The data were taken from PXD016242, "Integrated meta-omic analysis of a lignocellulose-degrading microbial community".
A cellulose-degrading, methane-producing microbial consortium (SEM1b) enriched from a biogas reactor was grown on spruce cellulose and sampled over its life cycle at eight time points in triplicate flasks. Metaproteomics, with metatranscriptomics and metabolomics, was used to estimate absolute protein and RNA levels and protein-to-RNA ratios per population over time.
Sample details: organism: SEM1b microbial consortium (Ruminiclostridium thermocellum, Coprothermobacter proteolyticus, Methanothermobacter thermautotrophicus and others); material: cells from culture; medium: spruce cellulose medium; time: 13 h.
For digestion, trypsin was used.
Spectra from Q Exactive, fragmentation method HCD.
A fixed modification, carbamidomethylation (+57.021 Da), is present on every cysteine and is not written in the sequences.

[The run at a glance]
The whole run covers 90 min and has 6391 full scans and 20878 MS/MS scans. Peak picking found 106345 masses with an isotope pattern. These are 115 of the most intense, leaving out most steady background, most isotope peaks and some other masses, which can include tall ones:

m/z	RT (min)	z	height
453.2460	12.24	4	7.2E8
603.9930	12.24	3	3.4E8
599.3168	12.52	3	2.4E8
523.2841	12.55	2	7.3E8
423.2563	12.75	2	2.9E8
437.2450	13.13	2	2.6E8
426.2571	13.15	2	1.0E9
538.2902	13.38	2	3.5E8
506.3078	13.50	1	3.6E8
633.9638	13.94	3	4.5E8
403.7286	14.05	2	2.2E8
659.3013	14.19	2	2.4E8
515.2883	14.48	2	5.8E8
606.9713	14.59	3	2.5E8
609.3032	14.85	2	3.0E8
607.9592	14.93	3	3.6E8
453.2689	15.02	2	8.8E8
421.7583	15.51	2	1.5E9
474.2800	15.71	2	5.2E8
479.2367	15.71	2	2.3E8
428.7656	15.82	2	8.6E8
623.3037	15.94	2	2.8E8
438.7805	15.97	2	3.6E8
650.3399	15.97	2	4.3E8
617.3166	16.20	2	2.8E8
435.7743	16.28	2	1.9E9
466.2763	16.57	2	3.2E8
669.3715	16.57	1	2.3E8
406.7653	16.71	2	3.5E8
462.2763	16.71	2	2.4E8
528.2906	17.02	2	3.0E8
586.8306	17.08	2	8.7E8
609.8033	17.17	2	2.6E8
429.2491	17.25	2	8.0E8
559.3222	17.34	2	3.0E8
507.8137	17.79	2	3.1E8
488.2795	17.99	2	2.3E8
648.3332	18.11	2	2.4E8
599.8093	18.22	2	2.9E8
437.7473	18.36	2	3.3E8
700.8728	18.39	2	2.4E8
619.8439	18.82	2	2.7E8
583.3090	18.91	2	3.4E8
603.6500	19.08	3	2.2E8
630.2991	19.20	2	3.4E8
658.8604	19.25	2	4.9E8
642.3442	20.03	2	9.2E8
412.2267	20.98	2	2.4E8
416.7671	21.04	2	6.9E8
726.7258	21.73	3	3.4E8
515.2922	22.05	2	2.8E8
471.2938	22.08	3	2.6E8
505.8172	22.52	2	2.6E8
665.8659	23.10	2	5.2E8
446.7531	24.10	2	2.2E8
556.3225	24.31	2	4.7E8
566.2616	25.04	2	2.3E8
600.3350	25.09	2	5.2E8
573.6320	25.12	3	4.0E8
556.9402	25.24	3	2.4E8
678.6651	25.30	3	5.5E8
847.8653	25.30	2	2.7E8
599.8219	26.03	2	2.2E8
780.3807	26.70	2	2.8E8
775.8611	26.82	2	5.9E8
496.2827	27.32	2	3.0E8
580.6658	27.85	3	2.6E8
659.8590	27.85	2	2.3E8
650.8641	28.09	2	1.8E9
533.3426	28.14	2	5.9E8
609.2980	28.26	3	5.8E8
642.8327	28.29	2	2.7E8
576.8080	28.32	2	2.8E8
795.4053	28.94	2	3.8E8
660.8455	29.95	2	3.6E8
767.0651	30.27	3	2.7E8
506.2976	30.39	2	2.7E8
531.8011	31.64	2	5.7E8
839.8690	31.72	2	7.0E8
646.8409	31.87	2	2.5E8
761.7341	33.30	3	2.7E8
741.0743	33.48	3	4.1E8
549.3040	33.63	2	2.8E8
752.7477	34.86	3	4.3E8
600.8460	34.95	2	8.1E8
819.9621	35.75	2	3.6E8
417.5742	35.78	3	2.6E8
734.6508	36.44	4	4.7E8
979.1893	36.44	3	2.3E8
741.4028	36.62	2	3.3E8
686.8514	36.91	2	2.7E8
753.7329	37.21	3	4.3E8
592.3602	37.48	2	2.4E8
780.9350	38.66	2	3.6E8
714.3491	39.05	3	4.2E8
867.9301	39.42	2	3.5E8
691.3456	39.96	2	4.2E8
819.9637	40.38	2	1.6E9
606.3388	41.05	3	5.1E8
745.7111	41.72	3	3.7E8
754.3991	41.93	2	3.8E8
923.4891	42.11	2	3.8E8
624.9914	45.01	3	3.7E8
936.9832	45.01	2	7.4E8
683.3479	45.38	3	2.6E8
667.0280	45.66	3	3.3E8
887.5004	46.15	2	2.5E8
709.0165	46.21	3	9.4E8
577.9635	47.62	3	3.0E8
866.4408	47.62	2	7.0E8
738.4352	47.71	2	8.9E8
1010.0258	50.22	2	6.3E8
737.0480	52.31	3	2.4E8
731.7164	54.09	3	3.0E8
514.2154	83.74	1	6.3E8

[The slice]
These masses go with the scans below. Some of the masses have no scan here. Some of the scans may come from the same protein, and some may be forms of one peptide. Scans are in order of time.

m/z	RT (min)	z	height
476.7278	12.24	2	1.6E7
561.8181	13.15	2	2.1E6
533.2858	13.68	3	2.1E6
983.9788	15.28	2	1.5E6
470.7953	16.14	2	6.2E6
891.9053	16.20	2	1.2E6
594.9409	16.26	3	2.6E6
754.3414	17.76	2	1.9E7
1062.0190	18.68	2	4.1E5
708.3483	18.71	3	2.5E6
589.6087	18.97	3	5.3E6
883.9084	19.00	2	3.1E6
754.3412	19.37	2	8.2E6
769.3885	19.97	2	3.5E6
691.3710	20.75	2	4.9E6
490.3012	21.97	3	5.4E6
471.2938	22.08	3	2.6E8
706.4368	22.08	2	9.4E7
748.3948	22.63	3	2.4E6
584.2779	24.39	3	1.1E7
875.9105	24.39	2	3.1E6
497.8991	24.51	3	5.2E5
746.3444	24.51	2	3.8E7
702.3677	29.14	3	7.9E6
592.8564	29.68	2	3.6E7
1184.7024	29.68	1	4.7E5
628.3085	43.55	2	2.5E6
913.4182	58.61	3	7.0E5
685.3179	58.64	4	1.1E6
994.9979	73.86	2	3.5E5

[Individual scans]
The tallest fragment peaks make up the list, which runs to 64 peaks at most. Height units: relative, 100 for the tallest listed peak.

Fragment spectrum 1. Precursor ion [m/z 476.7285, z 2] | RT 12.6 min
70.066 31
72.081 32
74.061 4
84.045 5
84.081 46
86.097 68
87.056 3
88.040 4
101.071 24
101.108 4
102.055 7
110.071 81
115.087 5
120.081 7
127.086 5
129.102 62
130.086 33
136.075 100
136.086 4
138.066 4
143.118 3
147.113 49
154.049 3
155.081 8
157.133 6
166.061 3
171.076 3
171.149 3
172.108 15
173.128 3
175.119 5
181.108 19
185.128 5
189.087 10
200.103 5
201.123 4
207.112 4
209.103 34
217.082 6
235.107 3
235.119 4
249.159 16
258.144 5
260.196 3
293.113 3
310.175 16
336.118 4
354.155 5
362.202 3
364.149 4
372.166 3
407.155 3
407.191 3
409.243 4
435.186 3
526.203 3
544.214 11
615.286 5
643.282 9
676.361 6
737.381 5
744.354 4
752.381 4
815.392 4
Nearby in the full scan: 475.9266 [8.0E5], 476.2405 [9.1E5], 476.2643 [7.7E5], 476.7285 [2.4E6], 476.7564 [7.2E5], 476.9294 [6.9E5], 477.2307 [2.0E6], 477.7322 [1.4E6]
Proposed peptide: HAYGDVYK, probability 99%
From: Isocitrate dehydrogenase [NADP] (Cthe_0285, A3DC45, Acetivibrio thermocellus)
Peak labels: 136.075 = Y immonium, 110.071 = H immonium, 129.102 = y1-H2O, 147.113 = y1, 84.081 = K-NH3 immonium, 209.103 = b2, 130.086 = y1-NH3, 72.081 = V immonium, 181.108 = a2, 310.175 = y2, 544.214 = b5, 643.282 = b6, 615.286 = a6, 354.155 = b3-H2O, 815.392 = y7, 744.354 = y6, 336.118 = int YGD, 409.243 = y3, 88.040 = D immonium, 101.108 = K immonium, 207.112 = int AY-CO, 407.155 = int AYGD, 435.186 = int YGDV, 235.107 = int AY, 372.166 = b3, 526.203 = b5-H2O

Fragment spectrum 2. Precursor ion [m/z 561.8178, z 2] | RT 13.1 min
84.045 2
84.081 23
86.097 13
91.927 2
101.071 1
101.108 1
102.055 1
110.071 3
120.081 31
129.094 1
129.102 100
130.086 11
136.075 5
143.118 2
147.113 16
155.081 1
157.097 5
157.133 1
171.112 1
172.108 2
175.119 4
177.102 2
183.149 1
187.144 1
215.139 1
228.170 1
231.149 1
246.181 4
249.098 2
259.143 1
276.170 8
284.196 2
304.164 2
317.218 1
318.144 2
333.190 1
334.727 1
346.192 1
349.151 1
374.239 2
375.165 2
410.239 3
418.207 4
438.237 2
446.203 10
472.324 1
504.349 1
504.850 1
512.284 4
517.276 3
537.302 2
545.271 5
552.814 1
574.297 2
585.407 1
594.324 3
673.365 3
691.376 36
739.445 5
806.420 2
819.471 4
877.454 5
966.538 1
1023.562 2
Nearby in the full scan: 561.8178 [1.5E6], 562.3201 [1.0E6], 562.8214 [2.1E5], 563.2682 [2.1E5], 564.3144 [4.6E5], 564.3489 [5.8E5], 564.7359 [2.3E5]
Proposed peptide: VGFKPGYGAVK, probability 99%
From: Alanine racemase (alr, L7VMM1, Thermoclostridium stercorarium)
Peak labels: 129.102 = a2, 691.376 = y7, 120.081 = F immonium, 84.081 = K-NH3 immonium, 147.113 = y1, 130.086 = y1-NH3, 446.203 = int PGYGA, 276.170 = a3, 545.271 = int PGYGAV, 877.454 = b9, 136.075 = Y immonium, 157.097 = b2, 512.284 = y10++, 819.471 = y8, 246.181 = y2, 410.239 = y8++, 594.324 = y6, 318.144 = int PGY, 374.239 = y4, 806.420 = b8, 143.118 = int AV-CO, 304.164 = b3, 375.165 = int PGYG, 537.302 = y5, 1023.562 = y10, 346.192 = y7++, 228.170 = y2-H2O, 333.190 = int GFK, 171.112 = int AV, 101.108 = K immonium, 317.218 = y3, 155.081 = int PG, 552.814 = parent-H2O++, 349.151 = int GYGA, 966.538 = y9

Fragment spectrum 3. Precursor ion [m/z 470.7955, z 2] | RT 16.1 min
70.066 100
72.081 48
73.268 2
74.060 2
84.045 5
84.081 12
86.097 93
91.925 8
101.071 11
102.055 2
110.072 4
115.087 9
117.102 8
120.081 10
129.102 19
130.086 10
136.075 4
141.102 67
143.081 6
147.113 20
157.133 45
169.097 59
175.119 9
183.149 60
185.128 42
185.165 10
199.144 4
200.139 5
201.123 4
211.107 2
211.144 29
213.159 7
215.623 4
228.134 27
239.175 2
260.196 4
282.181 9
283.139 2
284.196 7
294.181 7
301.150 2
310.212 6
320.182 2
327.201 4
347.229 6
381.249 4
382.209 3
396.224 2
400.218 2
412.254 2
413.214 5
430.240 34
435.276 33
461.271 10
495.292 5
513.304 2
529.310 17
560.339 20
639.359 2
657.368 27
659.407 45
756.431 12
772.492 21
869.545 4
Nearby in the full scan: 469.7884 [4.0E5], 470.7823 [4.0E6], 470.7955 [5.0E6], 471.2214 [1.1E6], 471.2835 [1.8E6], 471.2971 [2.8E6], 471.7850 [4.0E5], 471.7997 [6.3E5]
Proposed peptide: APIVVNSIK, probability 99%
From: Isocitrate dehydrogenase [NADP] (Cthe_0285, A3DC45, Acetivibrio thermocellus)
Peak labels: 70.066 = P immonium, 86.097 = L/I immonium, 141.102 = a2, 183.149 = int PI-CO, 169.097 = b2, 72.081 = V immonium, 659.407 = y6, 435.276 = y8++, 211.144 = int PI, 772.492 = y7, 560.339 = y5, 147.113 = y1, 129.102 = y1-H2O, 84.081 = K-NH3 immonium, 461.271 = y4, 185.165 = int IV-CO, 130.086 = y1-NH3, 282.181 = b3, 213.159 = int IV, 310.212 = int PIV, 347.229 = y3, 199.144 = int VV, 201.123 = int SI, 381.249 = b4, 260.196 = y2, 869.545 = y8, 400.218 = int VVNS, 301.150 = int VNS, 283.139 = int VNS-H2O

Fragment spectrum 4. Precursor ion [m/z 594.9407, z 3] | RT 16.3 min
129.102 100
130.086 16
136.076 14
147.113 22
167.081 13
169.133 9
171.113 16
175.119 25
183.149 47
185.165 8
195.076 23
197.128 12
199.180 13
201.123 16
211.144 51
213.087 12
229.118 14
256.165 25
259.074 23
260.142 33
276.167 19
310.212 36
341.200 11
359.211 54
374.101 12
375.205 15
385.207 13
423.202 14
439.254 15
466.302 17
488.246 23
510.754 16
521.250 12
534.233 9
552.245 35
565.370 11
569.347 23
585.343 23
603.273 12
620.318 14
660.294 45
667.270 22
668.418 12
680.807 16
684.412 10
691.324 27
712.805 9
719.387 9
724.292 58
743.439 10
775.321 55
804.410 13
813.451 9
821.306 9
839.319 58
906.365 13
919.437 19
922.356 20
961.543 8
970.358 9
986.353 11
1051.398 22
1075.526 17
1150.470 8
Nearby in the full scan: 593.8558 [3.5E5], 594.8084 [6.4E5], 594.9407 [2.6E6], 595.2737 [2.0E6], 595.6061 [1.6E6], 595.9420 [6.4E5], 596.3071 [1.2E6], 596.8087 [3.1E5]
Proposed peptide: MKVPLVEM[Oxidation]DGDEM[Oxidation]TR, probability 98%
From: Isocitrate dehydrogenase [NADP] (Cthe_0285, A3DC45, Acetivibrio thermocellus)
Peak labels: 839.319 = y7, 724.292 = y6, 775.321 = y7-CH4SO, 359.211 = b3, 660.294 = y6-CH4SO, 310.212 = int VPL, 552.245 = y4, 260.142 = b2, 175.119 = y1, 488.246 = y4-CH4SO, 569.347 = b5, 667.270 = y5, 1051.398 = y9-CH4SO, 922.356 = y8-CH4SO, 276.167 = y2, 680.807 = b12++, 439.254 = int PLVE, 423.202 = y3, 603.273 = y5-CH4SO, 668.418 = b6, 341.200 = b3-H2O, 986.353 = y8, 534.233 = y4-H2O, 712.805 = y12++, 821.306 = y7-H2O, 1150.470 = y10-CH4SO

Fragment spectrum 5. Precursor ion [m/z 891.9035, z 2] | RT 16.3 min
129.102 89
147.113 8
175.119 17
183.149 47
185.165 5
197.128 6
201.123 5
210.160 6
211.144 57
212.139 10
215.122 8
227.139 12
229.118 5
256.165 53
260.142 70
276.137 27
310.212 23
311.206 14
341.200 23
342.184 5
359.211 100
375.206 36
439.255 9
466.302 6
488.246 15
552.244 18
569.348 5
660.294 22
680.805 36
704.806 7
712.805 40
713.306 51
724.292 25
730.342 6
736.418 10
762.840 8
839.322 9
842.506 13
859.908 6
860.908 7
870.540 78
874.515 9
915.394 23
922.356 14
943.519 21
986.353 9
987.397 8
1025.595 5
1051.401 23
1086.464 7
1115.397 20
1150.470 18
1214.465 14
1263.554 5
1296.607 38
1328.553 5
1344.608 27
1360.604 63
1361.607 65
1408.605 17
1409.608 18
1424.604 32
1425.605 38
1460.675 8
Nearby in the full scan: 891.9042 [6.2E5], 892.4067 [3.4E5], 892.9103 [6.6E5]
The same neutral mass as scan 4, in a different charge state and at about the same time. Recurring here: scan 4's b5, b12++, y1, y4, y6, y7, y8 and y12++.
Proposed peptide: MKVPLVEM[Oxidation]DGDEM[Oxidation]TR, probability 99%
From: Isocitrate dehydrogenase [NADP] (Cthe_0285, A3DC45, Acetivibrio thermocellus)
Peak labels: 359.211 = b3, 260.142 = b2, 1361.607 = b12 iso1, 1360.604 = b12, 713.306 = y12++ iso1, 712.805 = y12++, 1296.607 = b12-CH4SO, 1425.605 = y12 iso1, 680.805 = b12++, 1424.604 = y12, 724.292 = y6, 341.200 = b3-H2O, 1051.401 = y9-CH4SO, 310.212 = int VPL, 660.294 = y6-CH4SO, 1115.397 = y9, 1150.470 = y10-CH4SO, 552.244 = y4, 175.119 = y1, 488.246 = y4-CH4SO, 1214.465 = y10, 922.356 = y8-CH4SO, 986.353 = y8, 439.255 = int PLVE, 839.322 = y7, 859.908 = parent-CH4SO++, 1263.554 = y11-CH4SO, 342.184 = b3-NH3, 569.348 = b5

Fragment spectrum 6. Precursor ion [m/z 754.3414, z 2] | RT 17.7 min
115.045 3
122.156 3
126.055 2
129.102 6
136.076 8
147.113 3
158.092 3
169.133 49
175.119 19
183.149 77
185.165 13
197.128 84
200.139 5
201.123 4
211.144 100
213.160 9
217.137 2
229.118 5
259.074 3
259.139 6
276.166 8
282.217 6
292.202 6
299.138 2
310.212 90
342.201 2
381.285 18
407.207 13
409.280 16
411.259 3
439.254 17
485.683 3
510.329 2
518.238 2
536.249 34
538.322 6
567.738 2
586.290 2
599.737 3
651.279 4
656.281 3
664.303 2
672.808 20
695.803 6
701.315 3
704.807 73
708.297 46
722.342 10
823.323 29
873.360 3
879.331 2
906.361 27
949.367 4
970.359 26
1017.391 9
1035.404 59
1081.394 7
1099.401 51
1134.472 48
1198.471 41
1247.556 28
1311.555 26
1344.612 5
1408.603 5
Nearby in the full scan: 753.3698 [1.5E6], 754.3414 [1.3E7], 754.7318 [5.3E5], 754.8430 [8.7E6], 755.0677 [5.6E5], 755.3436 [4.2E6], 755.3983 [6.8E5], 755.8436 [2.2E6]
Proposed peptide: VPLVEM[Oxidation]DGDEMTR, probability 99%
From: Isocitrate dehydrogenase [NADP] (Cthe_0285, A3DC45, Acetivibrio thermocellus)
Peak labels: 211.144 = int PL, 310.212 = b3, 197.128 = b2, 183.149 = int PL-CO, 704.807 = y12++, 1035.404 = y9-CH4SO, 1099.401 = y9, 169.133 = a2, 1134.472 = y10-CH4SO, 708.297 = y6, 1198.471 = y10, 536.249 = y4, 823.323 = y7, 1247.556 = y11-CH4SO, 906.361 = y8-CH4SO, 970.359 = y8, 1311.555 = y11, 672.808 = y12-CH4SO++, 175.119 = y1, 381.285 = a4, 439.254 = int PLVE, 409.280 = b4, 185.165 = int LV-CO, 407.207 = y3, 722.342 = parent-CH4SO++, 213.160 = int LV, 276.166 = y2, 1081.394 = y9-H2O, 538.322 = b5, 695.803 = y12-H2O++, 259.139 = y2-NH3, 292.202 = b3-H2O, 282.217 = a3, 229.118 = int VE, 1408.603 = y12, 1344.612 = y12-CH4SO, 651.279 = y5, 201.123 = int VE-CO, 656.281 = y11++, 485.683 = y8++, 599.737 = y10++, 158.092 = y1-NH3, 701.315 = int PLVEM[Oxidation]D, 342.201 = int LVE, 586.290 = int PLVEM[Oxidation], 510.329 = a5, 567.738 = y10-CH4SO++, 518.238 = y4-H2O

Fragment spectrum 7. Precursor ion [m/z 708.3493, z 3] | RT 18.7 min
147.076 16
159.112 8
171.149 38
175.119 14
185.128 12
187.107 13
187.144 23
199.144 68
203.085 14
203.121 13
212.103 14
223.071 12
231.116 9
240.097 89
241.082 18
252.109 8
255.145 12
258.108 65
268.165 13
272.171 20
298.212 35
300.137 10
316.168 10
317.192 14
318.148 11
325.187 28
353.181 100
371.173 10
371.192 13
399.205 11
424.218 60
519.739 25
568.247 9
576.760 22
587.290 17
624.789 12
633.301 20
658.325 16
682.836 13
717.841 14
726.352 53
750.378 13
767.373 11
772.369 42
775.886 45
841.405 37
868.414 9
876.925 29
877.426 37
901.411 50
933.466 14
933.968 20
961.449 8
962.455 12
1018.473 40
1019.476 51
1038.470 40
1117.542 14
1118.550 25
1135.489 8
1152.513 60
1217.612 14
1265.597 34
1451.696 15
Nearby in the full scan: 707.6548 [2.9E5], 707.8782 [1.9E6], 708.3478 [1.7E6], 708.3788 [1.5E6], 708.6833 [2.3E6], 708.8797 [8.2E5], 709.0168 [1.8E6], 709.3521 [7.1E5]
Proposed peptide: EQLAMVSVINHENASNNPR, probability 99%
From: Acetyl-CoA acetyltransferase (MTH_793, O26884, Methanothermobacter thermautotrophicus)
Peak labels: 353.181 = b3-H2O, 240.097 = b2-H2O, 258.108 = b2, 1152.513 = y10, 424.218 = b4-H2O, 726.352 = y13++, 901.411 = y8, 775.886 = y14++, 772.369 = y7, 1038.470 = y9, 841.405 = y15++, 877.426 = y16++ iso1, 1265.597 = y11, 876.925 = y16++, 519.739 = y9++, 576.760 = y10++, 633.301 = y11++, 272.171 = y2, 933.968 = y17++ iso1, 241.082 = b2-NH3, 587.290 = y5, 658.325 = y6, 1451.696 = y13, 212.103 = int NP, 717.841 = y13-NH3++, 175.119 = y1, 203.085 = int AM, 933.466 = y17++, 187.107 = int VS, 203.121 = int MV-CO, 682.836 = y12++, 371.192 = b3, 185.128 = int LA, 624.789 = y11-NH3++, 255.145 = y2-NH3, 318.148 = int MVS, 767.373 = y14-NH3++, 300.137 = int MVS-H2O, 316.168 = int LAM, 568.247 = y10-NH3++, 231.116 = int MV, 868.414 = y16-NH3++, 1135.489 = y10-NH3, 159.112 = int VS-CO, 252.109 = int NH
Likely interfering peptide: VVVVGGGNVAMDAAR (2+), giving 199.144 = b2, 298.212 = b3, 317.192 = y3, 961.449 = y10, 1018.473 = y11, 1117.542 = y12

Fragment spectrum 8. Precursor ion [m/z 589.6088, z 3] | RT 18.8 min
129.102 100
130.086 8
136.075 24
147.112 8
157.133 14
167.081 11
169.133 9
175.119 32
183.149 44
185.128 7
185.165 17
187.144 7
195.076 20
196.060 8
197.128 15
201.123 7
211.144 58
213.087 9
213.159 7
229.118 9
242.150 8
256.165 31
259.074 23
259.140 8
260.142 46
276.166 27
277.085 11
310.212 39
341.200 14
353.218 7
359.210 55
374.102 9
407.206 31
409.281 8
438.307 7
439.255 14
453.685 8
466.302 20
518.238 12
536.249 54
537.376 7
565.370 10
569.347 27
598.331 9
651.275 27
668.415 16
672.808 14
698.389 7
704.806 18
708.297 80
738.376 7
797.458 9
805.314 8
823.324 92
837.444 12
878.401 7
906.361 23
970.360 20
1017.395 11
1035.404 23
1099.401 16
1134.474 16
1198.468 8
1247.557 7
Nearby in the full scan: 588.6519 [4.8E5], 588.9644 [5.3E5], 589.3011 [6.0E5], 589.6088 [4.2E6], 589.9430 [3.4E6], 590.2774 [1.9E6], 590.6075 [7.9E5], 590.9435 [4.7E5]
Against scan 5, the neutral mass is about 15.99 Da lighter. Recurring here: scan 5's b2, b3, b5 and y1. Shifted by that mass: scan 5's y4 to 536.249, y6 to 708.297, y7 to 823.324, y8 to 970.360, y9 to 1099.401.
Proposed peptide: MKVPLVEM[Oxidation]DGDEMTR, probability 99%
From: Isocitrate dehydrogenase [NADP] (Cthe_0285, A3DC45, Acetivibrio thermocellus)
Peak labels: 823.324 = y7, 708.297 = y6, 211.144 = int PL, 359.210 = b3, 536.249 = y4, 260.142 = b2, 183.149 = int PL-CO, 310.212 = int VPL, 175.119 = y1, 407.206 = y3, 569.347 = b5, 651.275 = y5, 276.166 = y2, 1035.404 = y9-CH4SO, 906.361 = y8-CH4SO, 259.074 = int EM[Oxidation]-H2O, 970.360 = y8, 704.806 = y12++, 185.165 = int LV-CO, 1099.401 = y9, 1134.474 = y10-CH4SO, 668.415 = b6, 197.128 = int VP, 341.200 = b3-H2O, 672.808 = y12-CH4SO++, 439.255 = int PLVE, 518.238 = y4-H2O, 277.085 = int EM[Oxidation], 797.458 = b7, 229.118 = int VE, 169.133 = int VP-CO, 409.281 = int VPLV, 259.140 = y2-NH3, 1198.468 = y10, 805.314 = y7-H2O, 1247.557 = y11-CH4SO, 438.307 = int KVPL, 201.123 = int VE-CO, 213.159 = int LV

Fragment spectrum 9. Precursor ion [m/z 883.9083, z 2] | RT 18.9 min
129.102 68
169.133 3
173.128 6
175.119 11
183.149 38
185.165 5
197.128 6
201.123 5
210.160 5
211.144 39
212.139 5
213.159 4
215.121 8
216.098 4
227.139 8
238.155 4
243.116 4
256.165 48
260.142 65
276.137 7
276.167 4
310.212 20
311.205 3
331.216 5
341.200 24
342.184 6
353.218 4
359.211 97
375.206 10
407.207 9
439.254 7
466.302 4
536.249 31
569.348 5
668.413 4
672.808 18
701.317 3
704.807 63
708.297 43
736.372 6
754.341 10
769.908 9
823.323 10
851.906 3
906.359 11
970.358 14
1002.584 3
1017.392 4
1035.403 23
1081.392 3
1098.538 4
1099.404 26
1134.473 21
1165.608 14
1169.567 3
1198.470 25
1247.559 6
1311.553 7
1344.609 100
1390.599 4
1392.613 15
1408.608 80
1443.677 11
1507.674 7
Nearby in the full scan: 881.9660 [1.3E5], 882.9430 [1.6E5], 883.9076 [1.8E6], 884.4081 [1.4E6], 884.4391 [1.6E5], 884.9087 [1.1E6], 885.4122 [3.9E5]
The same neutral mass as scan 8, at another charge and at about the same time. Shared peaks include that scan's y3, y4, y6, y7, y8, y9, y10 and y12++.
Proposed peptide: MKVPLVEM[Oxidation]DGDEMTR, probability 99%
From: Isocitrate dehydrogenase [NADP] (Cthe_0285, A3DC45, Acetivibrio thermocellus)
Peak labels: 1344.609 = y12-CH4SO, 359.211 = b3, 1408.608 = y12, 260.142 = b2, 704.807 = y12++, 708.297 = y6, 211.144 = int PL, 183.149 = int PL-CO, 536.249 = y4, 1099.404 = y9, 1198.470 = y10, 341.200 = b3-H2O, 1035.403 = y9-CH4SO, 1134.473 = y10-CH4SO, 310.212 = int VPL, 672.808 = y12-CH4SO++, 970.358 = y8, 1443.677 = y13-CH4SO, 906.359 = y8-CH4SO, 175.119 = y1, 823.323 = y7, 754.341 = y13++, 407.207 = y3, 1507.674 = y13, 439.254 = int PLVE, 1311.553 = y11, 197.128 = int VP, 342.184 = b3-NH3, 1247.559 = y11-CH4SO, 569.348 = b5, 331.216 = a3, 185.165 = int LV-CO, 243.116 = b2-NH3, 668.413 = b6, 1098.538 = b10-H2O, 276.167 = y2, 213.159 = int LV, 1390.599 = y12-H2O, 169.133 = int VP-CO, 851.906 = parent-CH4SO++, 1081.392 = y9-H2O, 701.317 = int PLVEM[Oxidation]D

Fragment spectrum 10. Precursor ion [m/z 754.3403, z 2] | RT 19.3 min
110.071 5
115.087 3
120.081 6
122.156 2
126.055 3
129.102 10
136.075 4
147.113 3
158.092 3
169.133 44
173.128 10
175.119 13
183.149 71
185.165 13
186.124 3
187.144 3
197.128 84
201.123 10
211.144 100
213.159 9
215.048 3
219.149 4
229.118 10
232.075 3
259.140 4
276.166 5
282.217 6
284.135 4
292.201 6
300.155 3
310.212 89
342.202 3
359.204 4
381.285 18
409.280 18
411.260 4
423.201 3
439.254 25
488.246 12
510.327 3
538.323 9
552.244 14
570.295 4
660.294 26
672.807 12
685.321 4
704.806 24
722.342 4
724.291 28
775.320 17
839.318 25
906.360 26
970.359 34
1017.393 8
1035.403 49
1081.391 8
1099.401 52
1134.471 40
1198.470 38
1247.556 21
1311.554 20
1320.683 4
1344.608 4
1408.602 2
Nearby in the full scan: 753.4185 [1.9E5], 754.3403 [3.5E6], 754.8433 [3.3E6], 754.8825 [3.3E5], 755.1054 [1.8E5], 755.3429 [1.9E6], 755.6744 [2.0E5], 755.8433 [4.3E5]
Same precursor as scan 6, but 2 min later. A modification may sit on another residue here, which would move the fragments between the two sites. The peaks in common include that scan's y1, y2, y8, y9, y10, y11, y12 and y12++.
Proposed peptide: VPLVEMDGDEM[Oxidation]TR, probability 99%
From: Isocitrate dehydrogenase [NADP] (Cthe_0285, A3DC45, Acetivibrio thermocellus)
Peak labels: 211.144 = int PL, 310.212 = b3, 197.128 = b2, 183.149 = int PL-CO, 1099.401 = y9, 1035.403 = y9-CH4SO, 169.133 = a2, 1134.471 = y10-CH4SO, 1198.470 = y10, 970.359 = y8, 724.291 = y6, 660.294 = y6-CH4SO, 906.360 = y8-CH4SO, 839.318 = y7, 439.254 = int PLVE, 704.806 = y12++, 1247.556 = y11-CH4SO, 1311.554 = y11, 381.285 = a4, 409.280 = b4, 775.320 = y7-CH4SO, 552.244 = y4, 185.165 = int LV-CO, 175.119 = y1, 672.807 = y12-CH4SO++, 488.246 = y4-CH4SO, 201.123 = int VE-CO, 229.118 = int VE, 213.159 = int LV, 538.323 = b5, 1081.391 = y9-H2O, 282.217 = a3, 292.201 = b3-H2O, 276.166 = y2, 570.295 = int PLVEM, 259.140 = y2-NH3, 685.321 = int PLVEMD, 359.204 = y3-CH4SO, 1344.608 = y12-CH4SO, 722.342 = parent-CH4SO++, 342.202 = int LVE, 510.327 = a5, 423.201 = y3, 158.092 = y1-NH3, 1408.602 = y12

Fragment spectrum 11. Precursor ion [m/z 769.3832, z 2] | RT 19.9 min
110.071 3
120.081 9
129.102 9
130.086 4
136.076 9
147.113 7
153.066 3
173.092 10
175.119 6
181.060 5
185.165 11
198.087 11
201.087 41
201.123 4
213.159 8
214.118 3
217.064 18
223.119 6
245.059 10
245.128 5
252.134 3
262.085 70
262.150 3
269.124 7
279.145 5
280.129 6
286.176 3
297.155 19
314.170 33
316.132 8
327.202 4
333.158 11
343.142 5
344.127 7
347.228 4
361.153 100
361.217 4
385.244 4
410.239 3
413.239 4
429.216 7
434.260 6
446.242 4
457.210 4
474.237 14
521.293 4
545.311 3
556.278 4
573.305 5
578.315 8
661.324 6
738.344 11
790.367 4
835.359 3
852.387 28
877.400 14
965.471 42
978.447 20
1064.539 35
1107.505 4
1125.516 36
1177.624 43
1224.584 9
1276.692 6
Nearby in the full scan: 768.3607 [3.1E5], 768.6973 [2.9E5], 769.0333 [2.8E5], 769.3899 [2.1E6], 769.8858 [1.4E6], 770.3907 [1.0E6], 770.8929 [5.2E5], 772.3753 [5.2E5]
Proposed peptide: AELVFTSENGEVSR, probability 90%
From: Isocitrate dehydrogenase [NADP] (Cthe_0285, A3DC45, Acetivibrio thermocellus)
Peak labels: 201.087 = b2, 1125.516 = y10, 314.170 = b3, 978.447 = y9, 877.400 = y8, 173.092 = a2, 1224.584 = y11, 120.081 = F immonium, 175.119 = y1, 661.324 = y6, 413.239 = b4, 361.217 = y3, 790.367 = y7, 1107.505 = y10-H2O, 385.244 = a4, 262.150 = y2, 286.176 = a3

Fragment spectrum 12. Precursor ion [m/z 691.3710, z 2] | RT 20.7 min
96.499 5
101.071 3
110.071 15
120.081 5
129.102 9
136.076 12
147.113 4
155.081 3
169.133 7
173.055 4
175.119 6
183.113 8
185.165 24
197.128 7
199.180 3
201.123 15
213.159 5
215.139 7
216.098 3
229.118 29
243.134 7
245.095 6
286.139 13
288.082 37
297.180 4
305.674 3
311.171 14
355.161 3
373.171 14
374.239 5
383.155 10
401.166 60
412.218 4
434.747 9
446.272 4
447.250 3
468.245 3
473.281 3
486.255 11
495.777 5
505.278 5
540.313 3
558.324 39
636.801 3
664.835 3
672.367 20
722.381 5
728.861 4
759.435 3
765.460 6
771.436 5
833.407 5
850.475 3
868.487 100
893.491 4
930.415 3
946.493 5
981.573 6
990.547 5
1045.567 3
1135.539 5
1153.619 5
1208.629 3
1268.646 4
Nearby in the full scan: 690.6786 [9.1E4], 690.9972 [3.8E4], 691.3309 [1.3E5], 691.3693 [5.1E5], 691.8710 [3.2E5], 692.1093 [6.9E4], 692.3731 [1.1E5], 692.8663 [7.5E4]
Proposed peptide: IDGDIPVNPSGGLK, probability 99%
From: Acetyl-CoA acetyltransferase (MTH_793, O26884, Methanothermobacter thermautotrophicus)
Peak labels: 868.487 = y9, 401.166 = b4, 558.324 = y6, 288.082 = int DGD, 229.118 = b2, 672.367 = y7, 201.123 = a2, 373.171 = a4, 311.171 = int PVN, 286.139 = b3, 383.155 = b4-H2O, 129.102 = y1-H2O, 434.747 = y9++, 169.133 = int PV-CO, 197.128 = int PV, 981.573 = y10, 1153.619 = y12, 771.436 = y8, 374.239 = y4, 1268.646 = y13, 173.055 = int DG, 147.113 = y1, 412.218 = int PSGGL, 540.313 = y6-H2O, 850.475 = y9-H2O

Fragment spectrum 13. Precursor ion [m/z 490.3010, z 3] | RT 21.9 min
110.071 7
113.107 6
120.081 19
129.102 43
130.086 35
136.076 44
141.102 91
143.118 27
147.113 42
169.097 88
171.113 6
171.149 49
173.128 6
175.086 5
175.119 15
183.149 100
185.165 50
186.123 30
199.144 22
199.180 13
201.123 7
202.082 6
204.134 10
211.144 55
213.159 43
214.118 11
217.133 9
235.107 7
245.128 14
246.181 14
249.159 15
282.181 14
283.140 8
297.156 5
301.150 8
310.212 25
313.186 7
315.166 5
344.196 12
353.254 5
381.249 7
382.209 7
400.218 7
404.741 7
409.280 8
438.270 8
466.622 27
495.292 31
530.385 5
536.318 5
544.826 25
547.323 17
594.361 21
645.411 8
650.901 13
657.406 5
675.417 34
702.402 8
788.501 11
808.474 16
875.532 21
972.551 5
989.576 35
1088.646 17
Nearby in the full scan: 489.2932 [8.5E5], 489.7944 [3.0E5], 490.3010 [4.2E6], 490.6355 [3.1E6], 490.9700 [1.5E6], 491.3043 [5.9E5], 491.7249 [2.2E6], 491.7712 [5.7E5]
Proposed peptide: no confident match

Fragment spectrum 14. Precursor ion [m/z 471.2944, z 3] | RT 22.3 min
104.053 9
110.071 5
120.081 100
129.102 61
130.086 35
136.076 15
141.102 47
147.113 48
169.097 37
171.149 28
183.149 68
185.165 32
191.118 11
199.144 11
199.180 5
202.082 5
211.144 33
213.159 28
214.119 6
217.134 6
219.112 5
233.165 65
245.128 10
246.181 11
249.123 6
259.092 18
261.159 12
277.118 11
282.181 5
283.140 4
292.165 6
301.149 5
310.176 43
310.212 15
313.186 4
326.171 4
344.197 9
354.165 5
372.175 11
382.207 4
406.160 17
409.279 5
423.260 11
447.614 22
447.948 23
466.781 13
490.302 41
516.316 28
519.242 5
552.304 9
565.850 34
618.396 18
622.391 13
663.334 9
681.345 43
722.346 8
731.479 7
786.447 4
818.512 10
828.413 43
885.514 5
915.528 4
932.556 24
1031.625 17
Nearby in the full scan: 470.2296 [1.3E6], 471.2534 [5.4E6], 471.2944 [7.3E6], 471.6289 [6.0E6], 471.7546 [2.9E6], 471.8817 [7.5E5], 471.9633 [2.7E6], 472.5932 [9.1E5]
Against scan 3, this peptide measures about 471.28 Da heavier. Recurring here: that scan's b2, b3 and y1. Moved by the same mass: that scan's y2 to 731.479 (y6 here), y3 to 818.512 (y7 here), y4 to 932.556 (y8 here), y5 to 1031.625 (y9 here).
Proposed peptide: APIVVNSIKPFVK, probability 99%
From: Isocitrate dehydrogenase [NADP] (Cthe_0285, A3DC45, Acetivibrio thermocellus)
Peak labels: 120.081 = F immonium, 129.102 = y1-H2O, 147.113 = y1, 141.102 = a2, 490.302 = y4, 169.097 = b2, 130.086 = y1-NH3, 565.850 = y10++, 516.316 = y9++, 932.556 = y8, 447.948 = y12+++ iso1, 447.614 = y12+++, 618.396 = y5, 1031.625 = y9, 310.212 = int PIV, 466.781 = y8++, 622.391 = y11++, 246.181 = y2, 818.512 = y7, 344.197 = int PFV, 731.479 = y6, 282.181 = b3, 301.149 = int VNS, 409.279 = int PIVV, 283.140 = int VNS-H2O, 915.528 = y8-NH3, 313.186 = int VVN

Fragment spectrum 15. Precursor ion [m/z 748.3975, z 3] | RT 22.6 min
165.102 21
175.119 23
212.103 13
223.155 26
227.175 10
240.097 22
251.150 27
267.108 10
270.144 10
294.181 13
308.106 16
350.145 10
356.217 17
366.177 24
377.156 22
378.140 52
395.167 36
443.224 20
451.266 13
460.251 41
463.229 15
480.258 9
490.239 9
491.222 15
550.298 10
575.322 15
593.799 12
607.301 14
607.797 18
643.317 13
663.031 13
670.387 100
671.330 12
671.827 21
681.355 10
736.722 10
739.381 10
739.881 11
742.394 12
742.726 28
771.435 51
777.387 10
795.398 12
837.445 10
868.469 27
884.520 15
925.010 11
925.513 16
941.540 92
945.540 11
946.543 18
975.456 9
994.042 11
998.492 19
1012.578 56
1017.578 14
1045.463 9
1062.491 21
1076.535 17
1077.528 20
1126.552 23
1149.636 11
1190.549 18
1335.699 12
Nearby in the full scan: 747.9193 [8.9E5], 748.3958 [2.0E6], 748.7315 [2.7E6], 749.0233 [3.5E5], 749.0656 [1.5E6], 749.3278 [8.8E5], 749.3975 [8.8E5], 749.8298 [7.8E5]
Proposed peptide: QEHISSLIADHAGLTPIPSTR, probability 99%
From: Acetyl-CoA acetyltransferase (MTH_793, O26884, Methanothermobacter thermautotrophicus)
Peak labels: 670.387 = y6, 941.540 = y9, 1012.578 = y10, 378.140 = b3-NH3, 771.435 = y7, 460.251 = y4, 395.167 = b3, 742.726 = parent-NH3+++, 868.469 = y17++, 251.150 = int HI, 223.155 = int HI-CO, 175.119 = y1, 240.097 = b2-H2O, 377.156 = b3-H2O, 671.827 = b13-NH3++, 443.224 = y4-NH3, 1077.528 = b10-NH3, 607.797 = b11-NH3++, 1076.535 = b10-H2O, 925.513 = y18++ iso1, 491.222 = b4-NH3, 575.322 = y11++, 884.520 = y8, 607.301 = b11-H2O++, 643.317 = b12-NH3++, 795.398 = b7, 742.394 = parent-H2O+++, 1335.699 = y13, 671.330 = b13-H2O++, 1149.636 = y11, 925.010 = y18++, 227.175 = int LI, 267.108 = int EH, 777.387 = b7-H2O, 490.239 = b4-H2O
Likely interfering peptide: FCQSFM[Oxidation]TELYR (2+), giving 308.106 = b2, 451.266 = y3, 681.355 = y5, 975.456 = y7, 1062.491 = y8, 1190.549 = y9

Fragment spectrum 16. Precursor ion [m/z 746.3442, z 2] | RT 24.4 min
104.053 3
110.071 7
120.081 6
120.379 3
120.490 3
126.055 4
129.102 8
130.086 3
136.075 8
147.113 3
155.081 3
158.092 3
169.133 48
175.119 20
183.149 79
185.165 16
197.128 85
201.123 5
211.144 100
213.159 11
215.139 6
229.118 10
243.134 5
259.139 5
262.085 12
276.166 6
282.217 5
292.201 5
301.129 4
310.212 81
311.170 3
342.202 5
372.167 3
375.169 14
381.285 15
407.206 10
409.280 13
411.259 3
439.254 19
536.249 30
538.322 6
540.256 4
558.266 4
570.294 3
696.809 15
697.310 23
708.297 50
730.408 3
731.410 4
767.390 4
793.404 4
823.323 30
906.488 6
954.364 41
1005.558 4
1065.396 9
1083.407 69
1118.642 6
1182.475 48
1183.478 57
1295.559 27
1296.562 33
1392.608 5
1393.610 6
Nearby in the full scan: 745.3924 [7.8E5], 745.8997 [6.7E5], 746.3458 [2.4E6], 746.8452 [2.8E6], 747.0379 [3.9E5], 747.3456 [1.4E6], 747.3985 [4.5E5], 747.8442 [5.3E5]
Relative to scan 10, the neutral mass is about 15.99 Da lighter. Recurring here: scan 10's b2, b3, b4, b5, y1 and y2. Moved by the same mass: that scan's y3 to 407.206, y4 to 536.249, y6 to 708.297, y7 to 823.323, y8 to 954.364.
Proposed peptide: VPLVEMDGDEMTR, probability 99%
From: Isocitrate dehydrogenase [NADP] (Cthe_0285, A3DC45, Acetivibrio thermocellus)
Peak labels: 211.144 = int PL, 197.128 = b2, 310.212 = b3, 183.149 = int PL-CO, 1083.407 = y9, 1183.478 = y10 iso1, 708.297 = y6, 169.133 = a2, 1182.475 = y10, 954.364 = y8, 1296.562 = y11 iso1, 536.249 = y4, 823.323 = y7, 1295.559 = y11, 697.310 = y12++ iso1, 175.119 = y1, 439.254 = int PLVE, 185.165 = int LV-CO, 696.809 = y12++, 381.285 = a4, 409.280 = b4, 213.159 = int LV, 407.206 = y3, 229.118 = int VE, 1065.396 = y9-H2O, 1393.610 = y12 iso1, 276.166 = y2, 538.322 = b5, 201.123 = int VE-CO, 292.201 = b3-H2O, 259.139 = y2-NH3, 282.217 = a3, 1392.608 = y12, 342.202 = int LVE, 570.294 = int PLVEM, 158.092 = y1-NH3, 104.053 = M immonium
Likely interfering peptide: M[Oxidation]NILVINTGSSSLK (2+), giving 147.113 = y1, 262.085 = b2, 375.169 = b3, 793.404 = y8, 906.488 = y9, 1005.558 = y10, 1118.642 = y11

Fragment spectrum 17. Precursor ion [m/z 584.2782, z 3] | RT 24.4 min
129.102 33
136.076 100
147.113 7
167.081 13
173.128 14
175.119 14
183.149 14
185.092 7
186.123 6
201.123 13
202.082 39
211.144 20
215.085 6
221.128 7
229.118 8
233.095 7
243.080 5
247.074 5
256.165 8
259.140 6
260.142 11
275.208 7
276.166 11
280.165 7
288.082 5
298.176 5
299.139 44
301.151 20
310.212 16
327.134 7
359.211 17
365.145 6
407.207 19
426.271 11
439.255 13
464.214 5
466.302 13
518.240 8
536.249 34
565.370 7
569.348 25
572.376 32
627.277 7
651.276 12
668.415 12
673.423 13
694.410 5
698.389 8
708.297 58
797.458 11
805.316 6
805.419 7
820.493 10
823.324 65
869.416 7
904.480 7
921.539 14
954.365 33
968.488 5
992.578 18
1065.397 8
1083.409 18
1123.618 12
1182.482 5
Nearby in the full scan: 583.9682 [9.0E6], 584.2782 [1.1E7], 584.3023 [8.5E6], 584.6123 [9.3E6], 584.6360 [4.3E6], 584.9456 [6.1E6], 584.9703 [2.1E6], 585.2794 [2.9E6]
Compared with scan 9, the neutral mass is about 15.99 Da lighter. The peaks in common include that scan's b5, b6, y1, y2, y3, y4, y6 and y7. Shifted by that mass: that scan's y8 to 954.365, y9 to 1083.409, y10 to 1182.482.
Proposed peptide: MKVPLVEMDGDEMTR, probability 99%
From: Isocitrate dehydrogenase [NADP] (Cthe_0285, A3DC45, Acetivibrio thermocellus)
Peak labels: 823.324 = y7, 708.297 = y6, 536.249 = y4, 954.365 = y8, 569.348 = b5, 407.207 = y3, 1083.409 = y9, 359.211 = b3, 310.212 = int VPL, 175.119 = y1, 439.255 = int PLVE, 668.415 = b6, 651.276 = y5, 276.166 = y2, 260.142 = b2, 797.458 = b7, 518.240 = y4-H2O, 1065.397 = y9-H2O, 805.316 = y7-H2O, 259.140 = y2-NH3, 1182.482 = y10, 288.082 = int DGD
Likely interfering peptide: YYSNVMATFTPSLKK (3+), giving 147.113 = y1, 275.208 = y2, 327.134 = b2, 572.376 = y5, 627.277 = b5, 673.423 = y6, 820.493 = y7, 921.539 = y8, 992.578 = y9, 1123.618 = y10

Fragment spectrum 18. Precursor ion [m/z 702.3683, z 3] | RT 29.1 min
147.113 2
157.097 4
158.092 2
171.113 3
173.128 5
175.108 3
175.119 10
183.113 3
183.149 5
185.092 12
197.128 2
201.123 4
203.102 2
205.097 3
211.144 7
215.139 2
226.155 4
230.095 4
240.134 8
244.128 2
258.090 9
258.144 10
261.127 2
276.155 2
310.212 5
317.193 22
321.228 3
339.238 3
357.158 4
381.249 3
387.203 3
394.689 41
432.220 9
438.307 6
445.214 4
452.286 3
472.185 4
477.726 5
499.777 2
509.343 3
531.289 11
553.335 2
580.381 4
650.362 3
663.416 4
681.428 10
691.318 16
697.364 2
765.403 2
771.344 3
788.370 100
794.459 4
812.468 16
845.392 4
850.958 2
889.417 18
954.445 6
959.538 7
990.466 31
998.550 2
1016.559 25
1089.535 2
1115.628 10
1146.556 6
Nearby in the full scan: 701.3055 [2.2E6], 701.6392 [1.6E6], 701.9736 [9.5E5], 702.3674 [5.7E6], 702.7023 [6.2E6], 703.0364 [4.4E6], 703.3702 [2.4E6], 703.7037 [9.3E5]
Proposed peptide: SGIM[Oxidation]AVASGYHDIVIAAGVEK at M+1, probability 15%; or MHPLSPEGRILDGIREER, probability 10%
Another sequence also explains some of the peaks.
From: Acetyl-CoA acetyltransferase (MTH_793, O26884, Methanothermobacter thermautotrophicus), if the peptide is right
Peak labels for the first candidate: 258.144 = b3, 240.134 = b3-H2O, 147.113 = y1, 765.403 = y15++, 276.155 = y2

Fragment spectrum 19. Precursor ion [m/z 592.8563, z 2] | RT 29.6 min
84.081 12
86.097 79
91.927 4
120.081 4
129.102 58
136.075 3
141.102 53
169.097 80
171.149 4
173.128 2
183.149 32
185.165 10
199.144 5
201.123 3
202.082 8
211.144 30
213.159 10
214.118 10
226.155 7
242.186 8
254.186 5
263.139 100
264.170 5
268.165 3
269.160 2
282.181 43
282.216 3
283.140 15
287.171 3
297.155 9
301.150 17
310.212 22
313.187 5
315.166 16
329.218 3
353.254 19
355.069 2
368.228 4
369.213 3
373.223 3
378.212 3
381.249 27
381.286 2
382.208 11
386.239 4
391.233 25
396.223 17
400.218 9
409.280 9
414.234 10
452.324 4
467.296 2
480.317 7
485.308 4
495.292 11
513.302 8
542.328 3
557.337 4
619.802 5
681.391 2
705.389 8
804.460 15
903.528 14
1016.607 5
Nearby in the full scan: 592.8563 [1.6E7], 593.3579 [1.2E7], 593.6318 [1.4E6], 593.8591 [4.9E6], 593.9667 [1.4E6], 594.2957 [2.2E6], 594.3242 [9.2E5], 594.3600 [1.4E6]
Compared with scan 14, this peptide measures about 227.16 Da lighter. Recurring here: that scan's b2 and b3. Moved by the same mass: scan 14's y4 to 263.139 (y2 here), y5 to 391.233 (y3 here), y8 to 705.389 (y6 here), y9 to 804.460 (y7 here).
Proposed peptide: APIVVNSIKPF, probability 99%
From: Isocitrate dehydrogenase [NADP] (Cthe_0285, A3DC45, Acetivibrio thermocellus)
Peak labels: 263.139 = y2, 169.097 = b2, 86.097 = L/I immonium, 141.102 = a2, 282.181 = b3, 183.149 = int PI-CO, 211.144 = int PI, 381.249 = b4, 391.233 = y3, 310.212 = int PIV, 353.254 = a4, 301.150 = int VNS, 315.166 = int NSI, 283.140 = int VNS-H2O, 804.460 = y7, 903.528 = y8, 84.081 = K-NH3 immonium, 185.165 = int IV-CO, 414.234 = int VNSI, 214.118 = int VN, 213.159 = int IV, 297.155 = int NSI-H2O, 400.218 = int VVNS, 409.280 = int PIVV, 705.389 = y6, 202.082 = int NS, 242.186 = int IK, 226.155 = int KP, 480.317 = b5, 1016.607 = y9, 199.144 = int VV, 264.170 = b3-H2O, 313.187 = int VVN, 254.186 = a3, 557.337 = y10++, 452.324 = a5, 171.149 = int VV-CO, 120.081 = F immonium, 287.171 = y5-H2O++, 329.218 = int SIK, 201.123 = int SI, 373.223 = y3-H2O, 173.128 = int SI-CO, 681.391 = b7

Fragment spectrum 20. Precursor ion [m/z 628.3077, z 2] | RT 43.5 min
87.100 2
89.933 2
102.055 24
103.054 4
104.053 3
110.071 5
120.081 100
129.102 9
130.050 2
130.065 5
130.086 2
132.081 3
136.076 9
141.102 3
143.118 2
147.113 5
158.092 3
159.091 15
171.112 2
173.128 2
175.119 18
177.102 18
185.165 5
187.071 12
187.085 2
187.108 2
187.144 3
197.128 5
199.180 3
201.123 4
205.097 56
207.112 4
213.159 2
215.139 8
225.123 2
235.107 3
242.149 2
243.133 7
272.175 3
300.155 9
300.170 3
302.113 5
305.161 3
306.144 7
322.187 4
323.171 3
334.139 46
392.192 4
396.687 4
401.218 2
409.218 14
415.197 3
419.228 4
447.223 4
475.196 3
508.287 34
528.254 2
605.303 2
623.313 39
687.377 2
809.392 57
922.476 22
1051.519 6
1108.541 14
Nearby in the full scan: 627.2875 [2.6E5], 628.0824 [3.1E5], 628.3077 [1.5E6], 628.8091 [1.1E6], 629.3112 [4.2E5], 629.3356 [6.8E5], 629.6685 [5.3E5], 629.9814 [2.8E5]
Proposed peptide: FGELWDVSFR, probability 99%
From: Acetyl-CoA acetyltransferase (MTH_793, O26884, Methanothermobacter thermautotrophicus)
Peak labels: 120.081 = F immonium, 809.392 = y6, 205.097 = b2, 334.139 = b3, 623.313 = y5, 508.287 = y4, 102.055 = E immonium, 922.476 = y7, 175.119 = y1, 177.102 = a2, 159.091 = W immonium, 1108.541 = y9, 409.218 = y3, 187.071 = int GE, 300.155 = int GEL, 215.139 = int EL-CO, 306.144 = a3, 243.133 = int EL, 1051.519 = y8, 302.113 = int WD, 447.223 = b4, 207.112 = int SF-CO, 419.228 = a4, 396.687 = y6-NH3++, 322.187 = y2, 392.192 = y3-NH3, 158.092 = y1-NH3, 235.107 = int SF, 305.161 = y2-NH3, 272.175 = int LW-CO, 300.170 = int LW, 415.197 = int LWD, 187.085 = b2-H2O, 187.108 = int VS, 605.303 = y5-H2O, 225.123 = int EL-H2O

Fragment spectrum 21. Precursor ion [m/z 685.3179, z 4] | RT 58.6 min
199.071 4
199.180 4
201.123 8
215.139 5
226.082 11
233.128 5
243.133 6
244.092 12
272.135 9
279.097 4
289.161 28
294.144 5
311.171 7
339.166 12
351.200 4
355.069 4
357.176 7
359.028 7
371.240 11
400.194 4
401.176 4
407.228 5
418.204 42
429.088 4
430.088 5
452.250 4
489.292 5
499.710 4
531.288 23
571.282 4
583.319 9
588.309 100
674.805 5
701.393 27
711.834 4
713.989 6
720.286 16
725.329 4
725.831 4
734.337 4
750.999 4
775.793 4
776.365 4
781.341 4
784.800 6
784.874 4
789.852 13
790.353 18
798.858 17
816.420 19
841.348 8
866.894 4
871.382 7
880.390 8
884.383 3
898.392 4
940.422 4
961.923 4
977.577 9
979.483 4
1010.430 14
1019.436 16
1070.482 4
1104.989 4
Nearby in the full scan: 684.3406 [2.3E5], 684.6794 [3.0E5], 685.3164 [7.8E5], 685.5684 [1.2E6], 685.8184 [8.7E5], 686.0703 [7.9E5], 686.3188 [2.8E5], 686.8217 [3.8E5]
Proposed peptide: ENLLEPYIELNTEYYDLGLENR + a calcium ion in place of two protons (+37.947 Da) (site open), probability 90%
From: Isocitrate dehydrogenase [NADP] (Cthe_0285, A3DC45, Acetivibrio thermocellus)
Peak labels: 588.309 = y5, 418.204 = y3, 289.161 = y2, 701.393 = y6, 531.288 = y4, 816.420 = y7, 339.166 = b3-H2O, 244.092 = b2, 226.082 = b2-H2O, 272.135 = y2-NH3, 357.176 = b3, 243.133 = int LE, 215.139 = int LE-CO, 979.483 = y8, 401.176 = y3-NH3, 279.097 = int YD, 400.194 = y3-H2O, 940.422 = y15++, 571.282 = y5-NH3, 351.200 = y6++, 1070.482 = y17++, 452.250 = b4-H2O

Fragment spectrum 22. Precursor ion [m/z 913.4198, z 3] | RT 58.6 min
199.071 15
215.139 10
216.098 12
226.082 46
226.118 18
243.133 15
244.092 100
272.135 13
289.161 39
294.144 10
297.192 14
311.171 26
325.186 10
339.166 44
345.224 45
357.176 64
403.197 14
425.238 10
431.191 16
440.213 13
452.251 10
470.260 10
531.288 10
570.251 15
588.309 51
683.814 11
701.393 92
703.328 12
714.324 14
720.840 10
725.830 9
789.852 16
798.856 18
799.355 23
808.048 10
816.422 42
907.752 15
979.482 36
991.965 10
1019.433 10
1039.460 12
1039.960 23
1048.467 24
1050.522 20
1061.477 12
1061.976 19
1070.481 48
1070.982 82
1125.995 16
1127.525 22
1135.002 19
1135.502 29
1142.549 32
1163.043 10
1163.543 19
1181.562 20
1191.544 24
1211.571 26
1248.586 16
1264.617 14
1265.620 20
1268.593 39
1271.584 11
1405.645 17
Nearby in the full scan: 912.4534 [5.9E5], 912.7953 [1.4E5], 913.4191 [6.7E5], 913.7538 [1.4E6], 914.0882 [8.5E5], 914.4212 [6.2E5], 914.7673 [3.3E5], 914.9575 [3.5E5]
The same neutral mass as scan 21, at another charge and at about the same time. A modification may sit on another residue here, which would move the fragments between the two sites. Shared peaks include scan 21's b3, y2, y4, y5, y6, y7, y8 and y17++.
Proposed peptide: ENLLEPYIELNTEYYDLGLENR with a calcium ion in place of two protons (+37.947 Da); the site is not settled, probability 90%
From: Isocitrate dehydrogenase [NADP] (Cthe_0285, A3DC45, Acetivibrio thermocellus)
Peak labels: 244.092 = b2, 701.393 = y6, 1070.982 = y17++ iso1, 357.176 = b3, 588.309 = y5, 1070.481 = y17++, 226.082 = b2-H2O, 339.166 = b3-H2O, 816.422 = y7, 289.161 = y2, 979.482 = y8, 1142.549 = y9, 1135.502 = y18++ iso1, 1191.544 = y19++, 1061.976 = y17-H2O++ iso1, 1135.002 = y18++, 1125.995 = y18-H2O++, 243.133 = int LE, 907.752 = parent-NH3+++, 272.135 = y2-NH3, 1061.477 = y17-H2O++, 216.098 = a2, 1271.584 = y10, 452.251 = b4-H2O, 531.288 = y4, 215.139 = int LE-CO, 470.260 = b4

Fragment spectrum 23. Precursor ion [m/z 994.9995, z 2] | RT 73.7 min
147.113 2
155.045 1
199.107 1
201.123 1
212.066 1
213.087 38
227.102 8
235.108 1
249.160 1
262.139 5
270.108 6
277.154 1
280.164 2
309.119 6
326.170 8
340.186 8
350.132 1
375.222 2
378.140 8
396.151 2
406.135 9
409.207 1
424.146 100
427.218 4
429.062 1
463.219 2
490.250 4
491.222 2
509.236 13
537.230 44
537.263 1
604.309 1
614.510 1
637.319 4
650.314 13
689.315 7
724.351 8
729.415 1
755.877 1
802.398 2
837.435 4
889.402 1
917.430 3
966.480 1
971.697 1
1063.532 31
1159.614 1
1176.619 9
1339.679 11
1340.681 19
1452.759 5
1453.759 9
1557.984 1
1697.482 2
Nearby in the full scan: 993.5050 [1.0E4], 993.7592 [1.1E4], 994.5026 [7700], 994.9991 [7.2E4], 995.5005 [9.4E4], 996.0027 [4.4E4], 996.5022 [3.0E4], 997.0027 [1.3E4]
Proposed peptide: unassigned

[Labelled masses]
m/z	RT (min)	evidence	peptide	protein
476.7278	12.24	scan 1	HAYGDVYK	Isocitrate dehydrogenase [NADP] (A3DC45)
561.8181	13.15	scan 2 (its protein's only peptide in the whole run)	VGFKPGYGAVK	alr (rests on one peptide)
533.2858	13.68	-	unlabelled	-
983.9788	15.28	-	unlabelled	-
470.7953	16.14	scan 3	APIVVNSIK	Isocitrate dehydrogenase [NADP] (A3DC45)
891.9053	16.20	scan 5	MKVPLVEM[Oxidation]DGDEM[Oxidation]TR	Isocitrate dehydrogenase [NADP] (A3DC45)
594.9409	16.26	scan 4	MKVPLVEM[Oxidation]DGDEM[Oxidation]TR	Isocitrate dehydrogenase [NADP] (A3DC45)
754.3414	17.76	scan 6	VPLVEM[Oxidation]DGDEMTR	Isocitrate dehydrogenase [NADP] (A3DC45)
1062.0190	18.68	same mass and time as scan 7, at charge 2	EQLAMVSVINHENASNNPR	MTH_793
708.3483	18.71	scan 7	EQLAMVSVINHENASNNPR	MTH_793
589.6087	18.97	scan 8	MKVPLVEM[Oxidation]DGDEMTR	Isocitrate dehydrogenase [NADP] (A3DC45)
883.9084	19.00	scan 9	MKVPLVEM[Oxidation]DGDEMTR	Isocitrate dehydrogenase [NADP] (A3DC45)
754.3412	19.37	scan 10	VPLVEMDGDEM[Oxidation]TR	Isocitrate dehydrogenase [NADP] (A3DC45)
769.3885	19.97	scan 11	AELVFTSENGEVSR	Isocitrate dehydrogenase [NADP] (A3DC45)
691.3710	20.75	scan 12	IDGDIPVNPSGGLK	MTH_793
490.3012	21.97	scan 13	unlabelled	-
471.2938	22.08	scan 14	APIVVNSIKPFVK	Isocitrate dehydrogenase [NADP] (A3DC45)
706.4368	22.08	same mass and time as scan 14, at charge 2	APIVVNSIKPFVK	Isocitrate dehydrogenase [NADP] (A3DC45)
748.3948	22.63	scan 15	QEHISSLIADHAGLTPIPSTR	MTH_793
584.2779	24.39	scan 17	MKVPLVEMDGDEMTR	Isocitrate dehydrogenase [NADP] (A3DC45)
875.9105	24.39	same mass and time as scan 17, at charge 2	MKVPLVEMDGDEMTR	Isocitrate dehydrogenase [NADP] (A3DC45)
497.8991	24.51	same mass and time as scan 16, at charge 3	VPLVEMDGDEMTR	Isocitrate dehydrogenase [NADP] (A3DC45)
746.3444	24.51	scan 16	VPLVEMDGDEMTR	Isocitrate dehydrogenase [NADP] (A3DC45)
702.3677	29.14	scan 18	SGIM[Oxidation]AVASGYHDIVIAAGVEK at M+1 (only a guess)	MTH_793, if the peptide is right
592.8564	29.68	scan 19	APIVVNSIKPF	Isocitrate dehydrogenase [NADP] (A3DC45)
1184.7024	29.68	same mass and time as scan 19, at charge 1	APIVVNSIKPF	Isocitrate dehydrogenase [NADP] (A3DC45)
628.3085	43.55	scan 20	FGELWDVSFR	MTH_793
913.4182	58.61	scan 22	ENLLEPYIELNTEYYDLGLENR, carrying a calcium ion in place of two protons (+37.947 Da) at an undetermined site	Isocitrate dehydrogenase [NADP] (A3DC45)
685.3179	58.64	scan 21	ENLLEPYIELNTEYYDLGLENR plus a calcium ion in place of two protons (+37.947 Da), site not determined	Isocitrate dehydrogenase [NADP] (A3DC45)
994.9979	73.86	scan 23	unlabelled	-

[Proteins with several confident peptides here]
- Scans 1, 3, 4, 5, 6, 8, 9, 10, 11, 14, 16, 17, 19, 21 and 22: 8 peptides of Isocitrate dehydrogenase [NADP] (Cthe_0285, A3DC45, Acetivibrio thermocellus). These scans cover residues 6-20, 28-49, 110-122, 133-140 and 152-165 of its 402 residues.
- Scans 7, 12, 15 and 20: 4 peptides of Acetyl-CoA acetyltransferase (MTH_793, O26884, Methanothermobacter thermautotrophicus). These scans cover residues 14-23, 60-80, 161-179 and 315-328 of its 383 residues. Scan 18 may belong here too.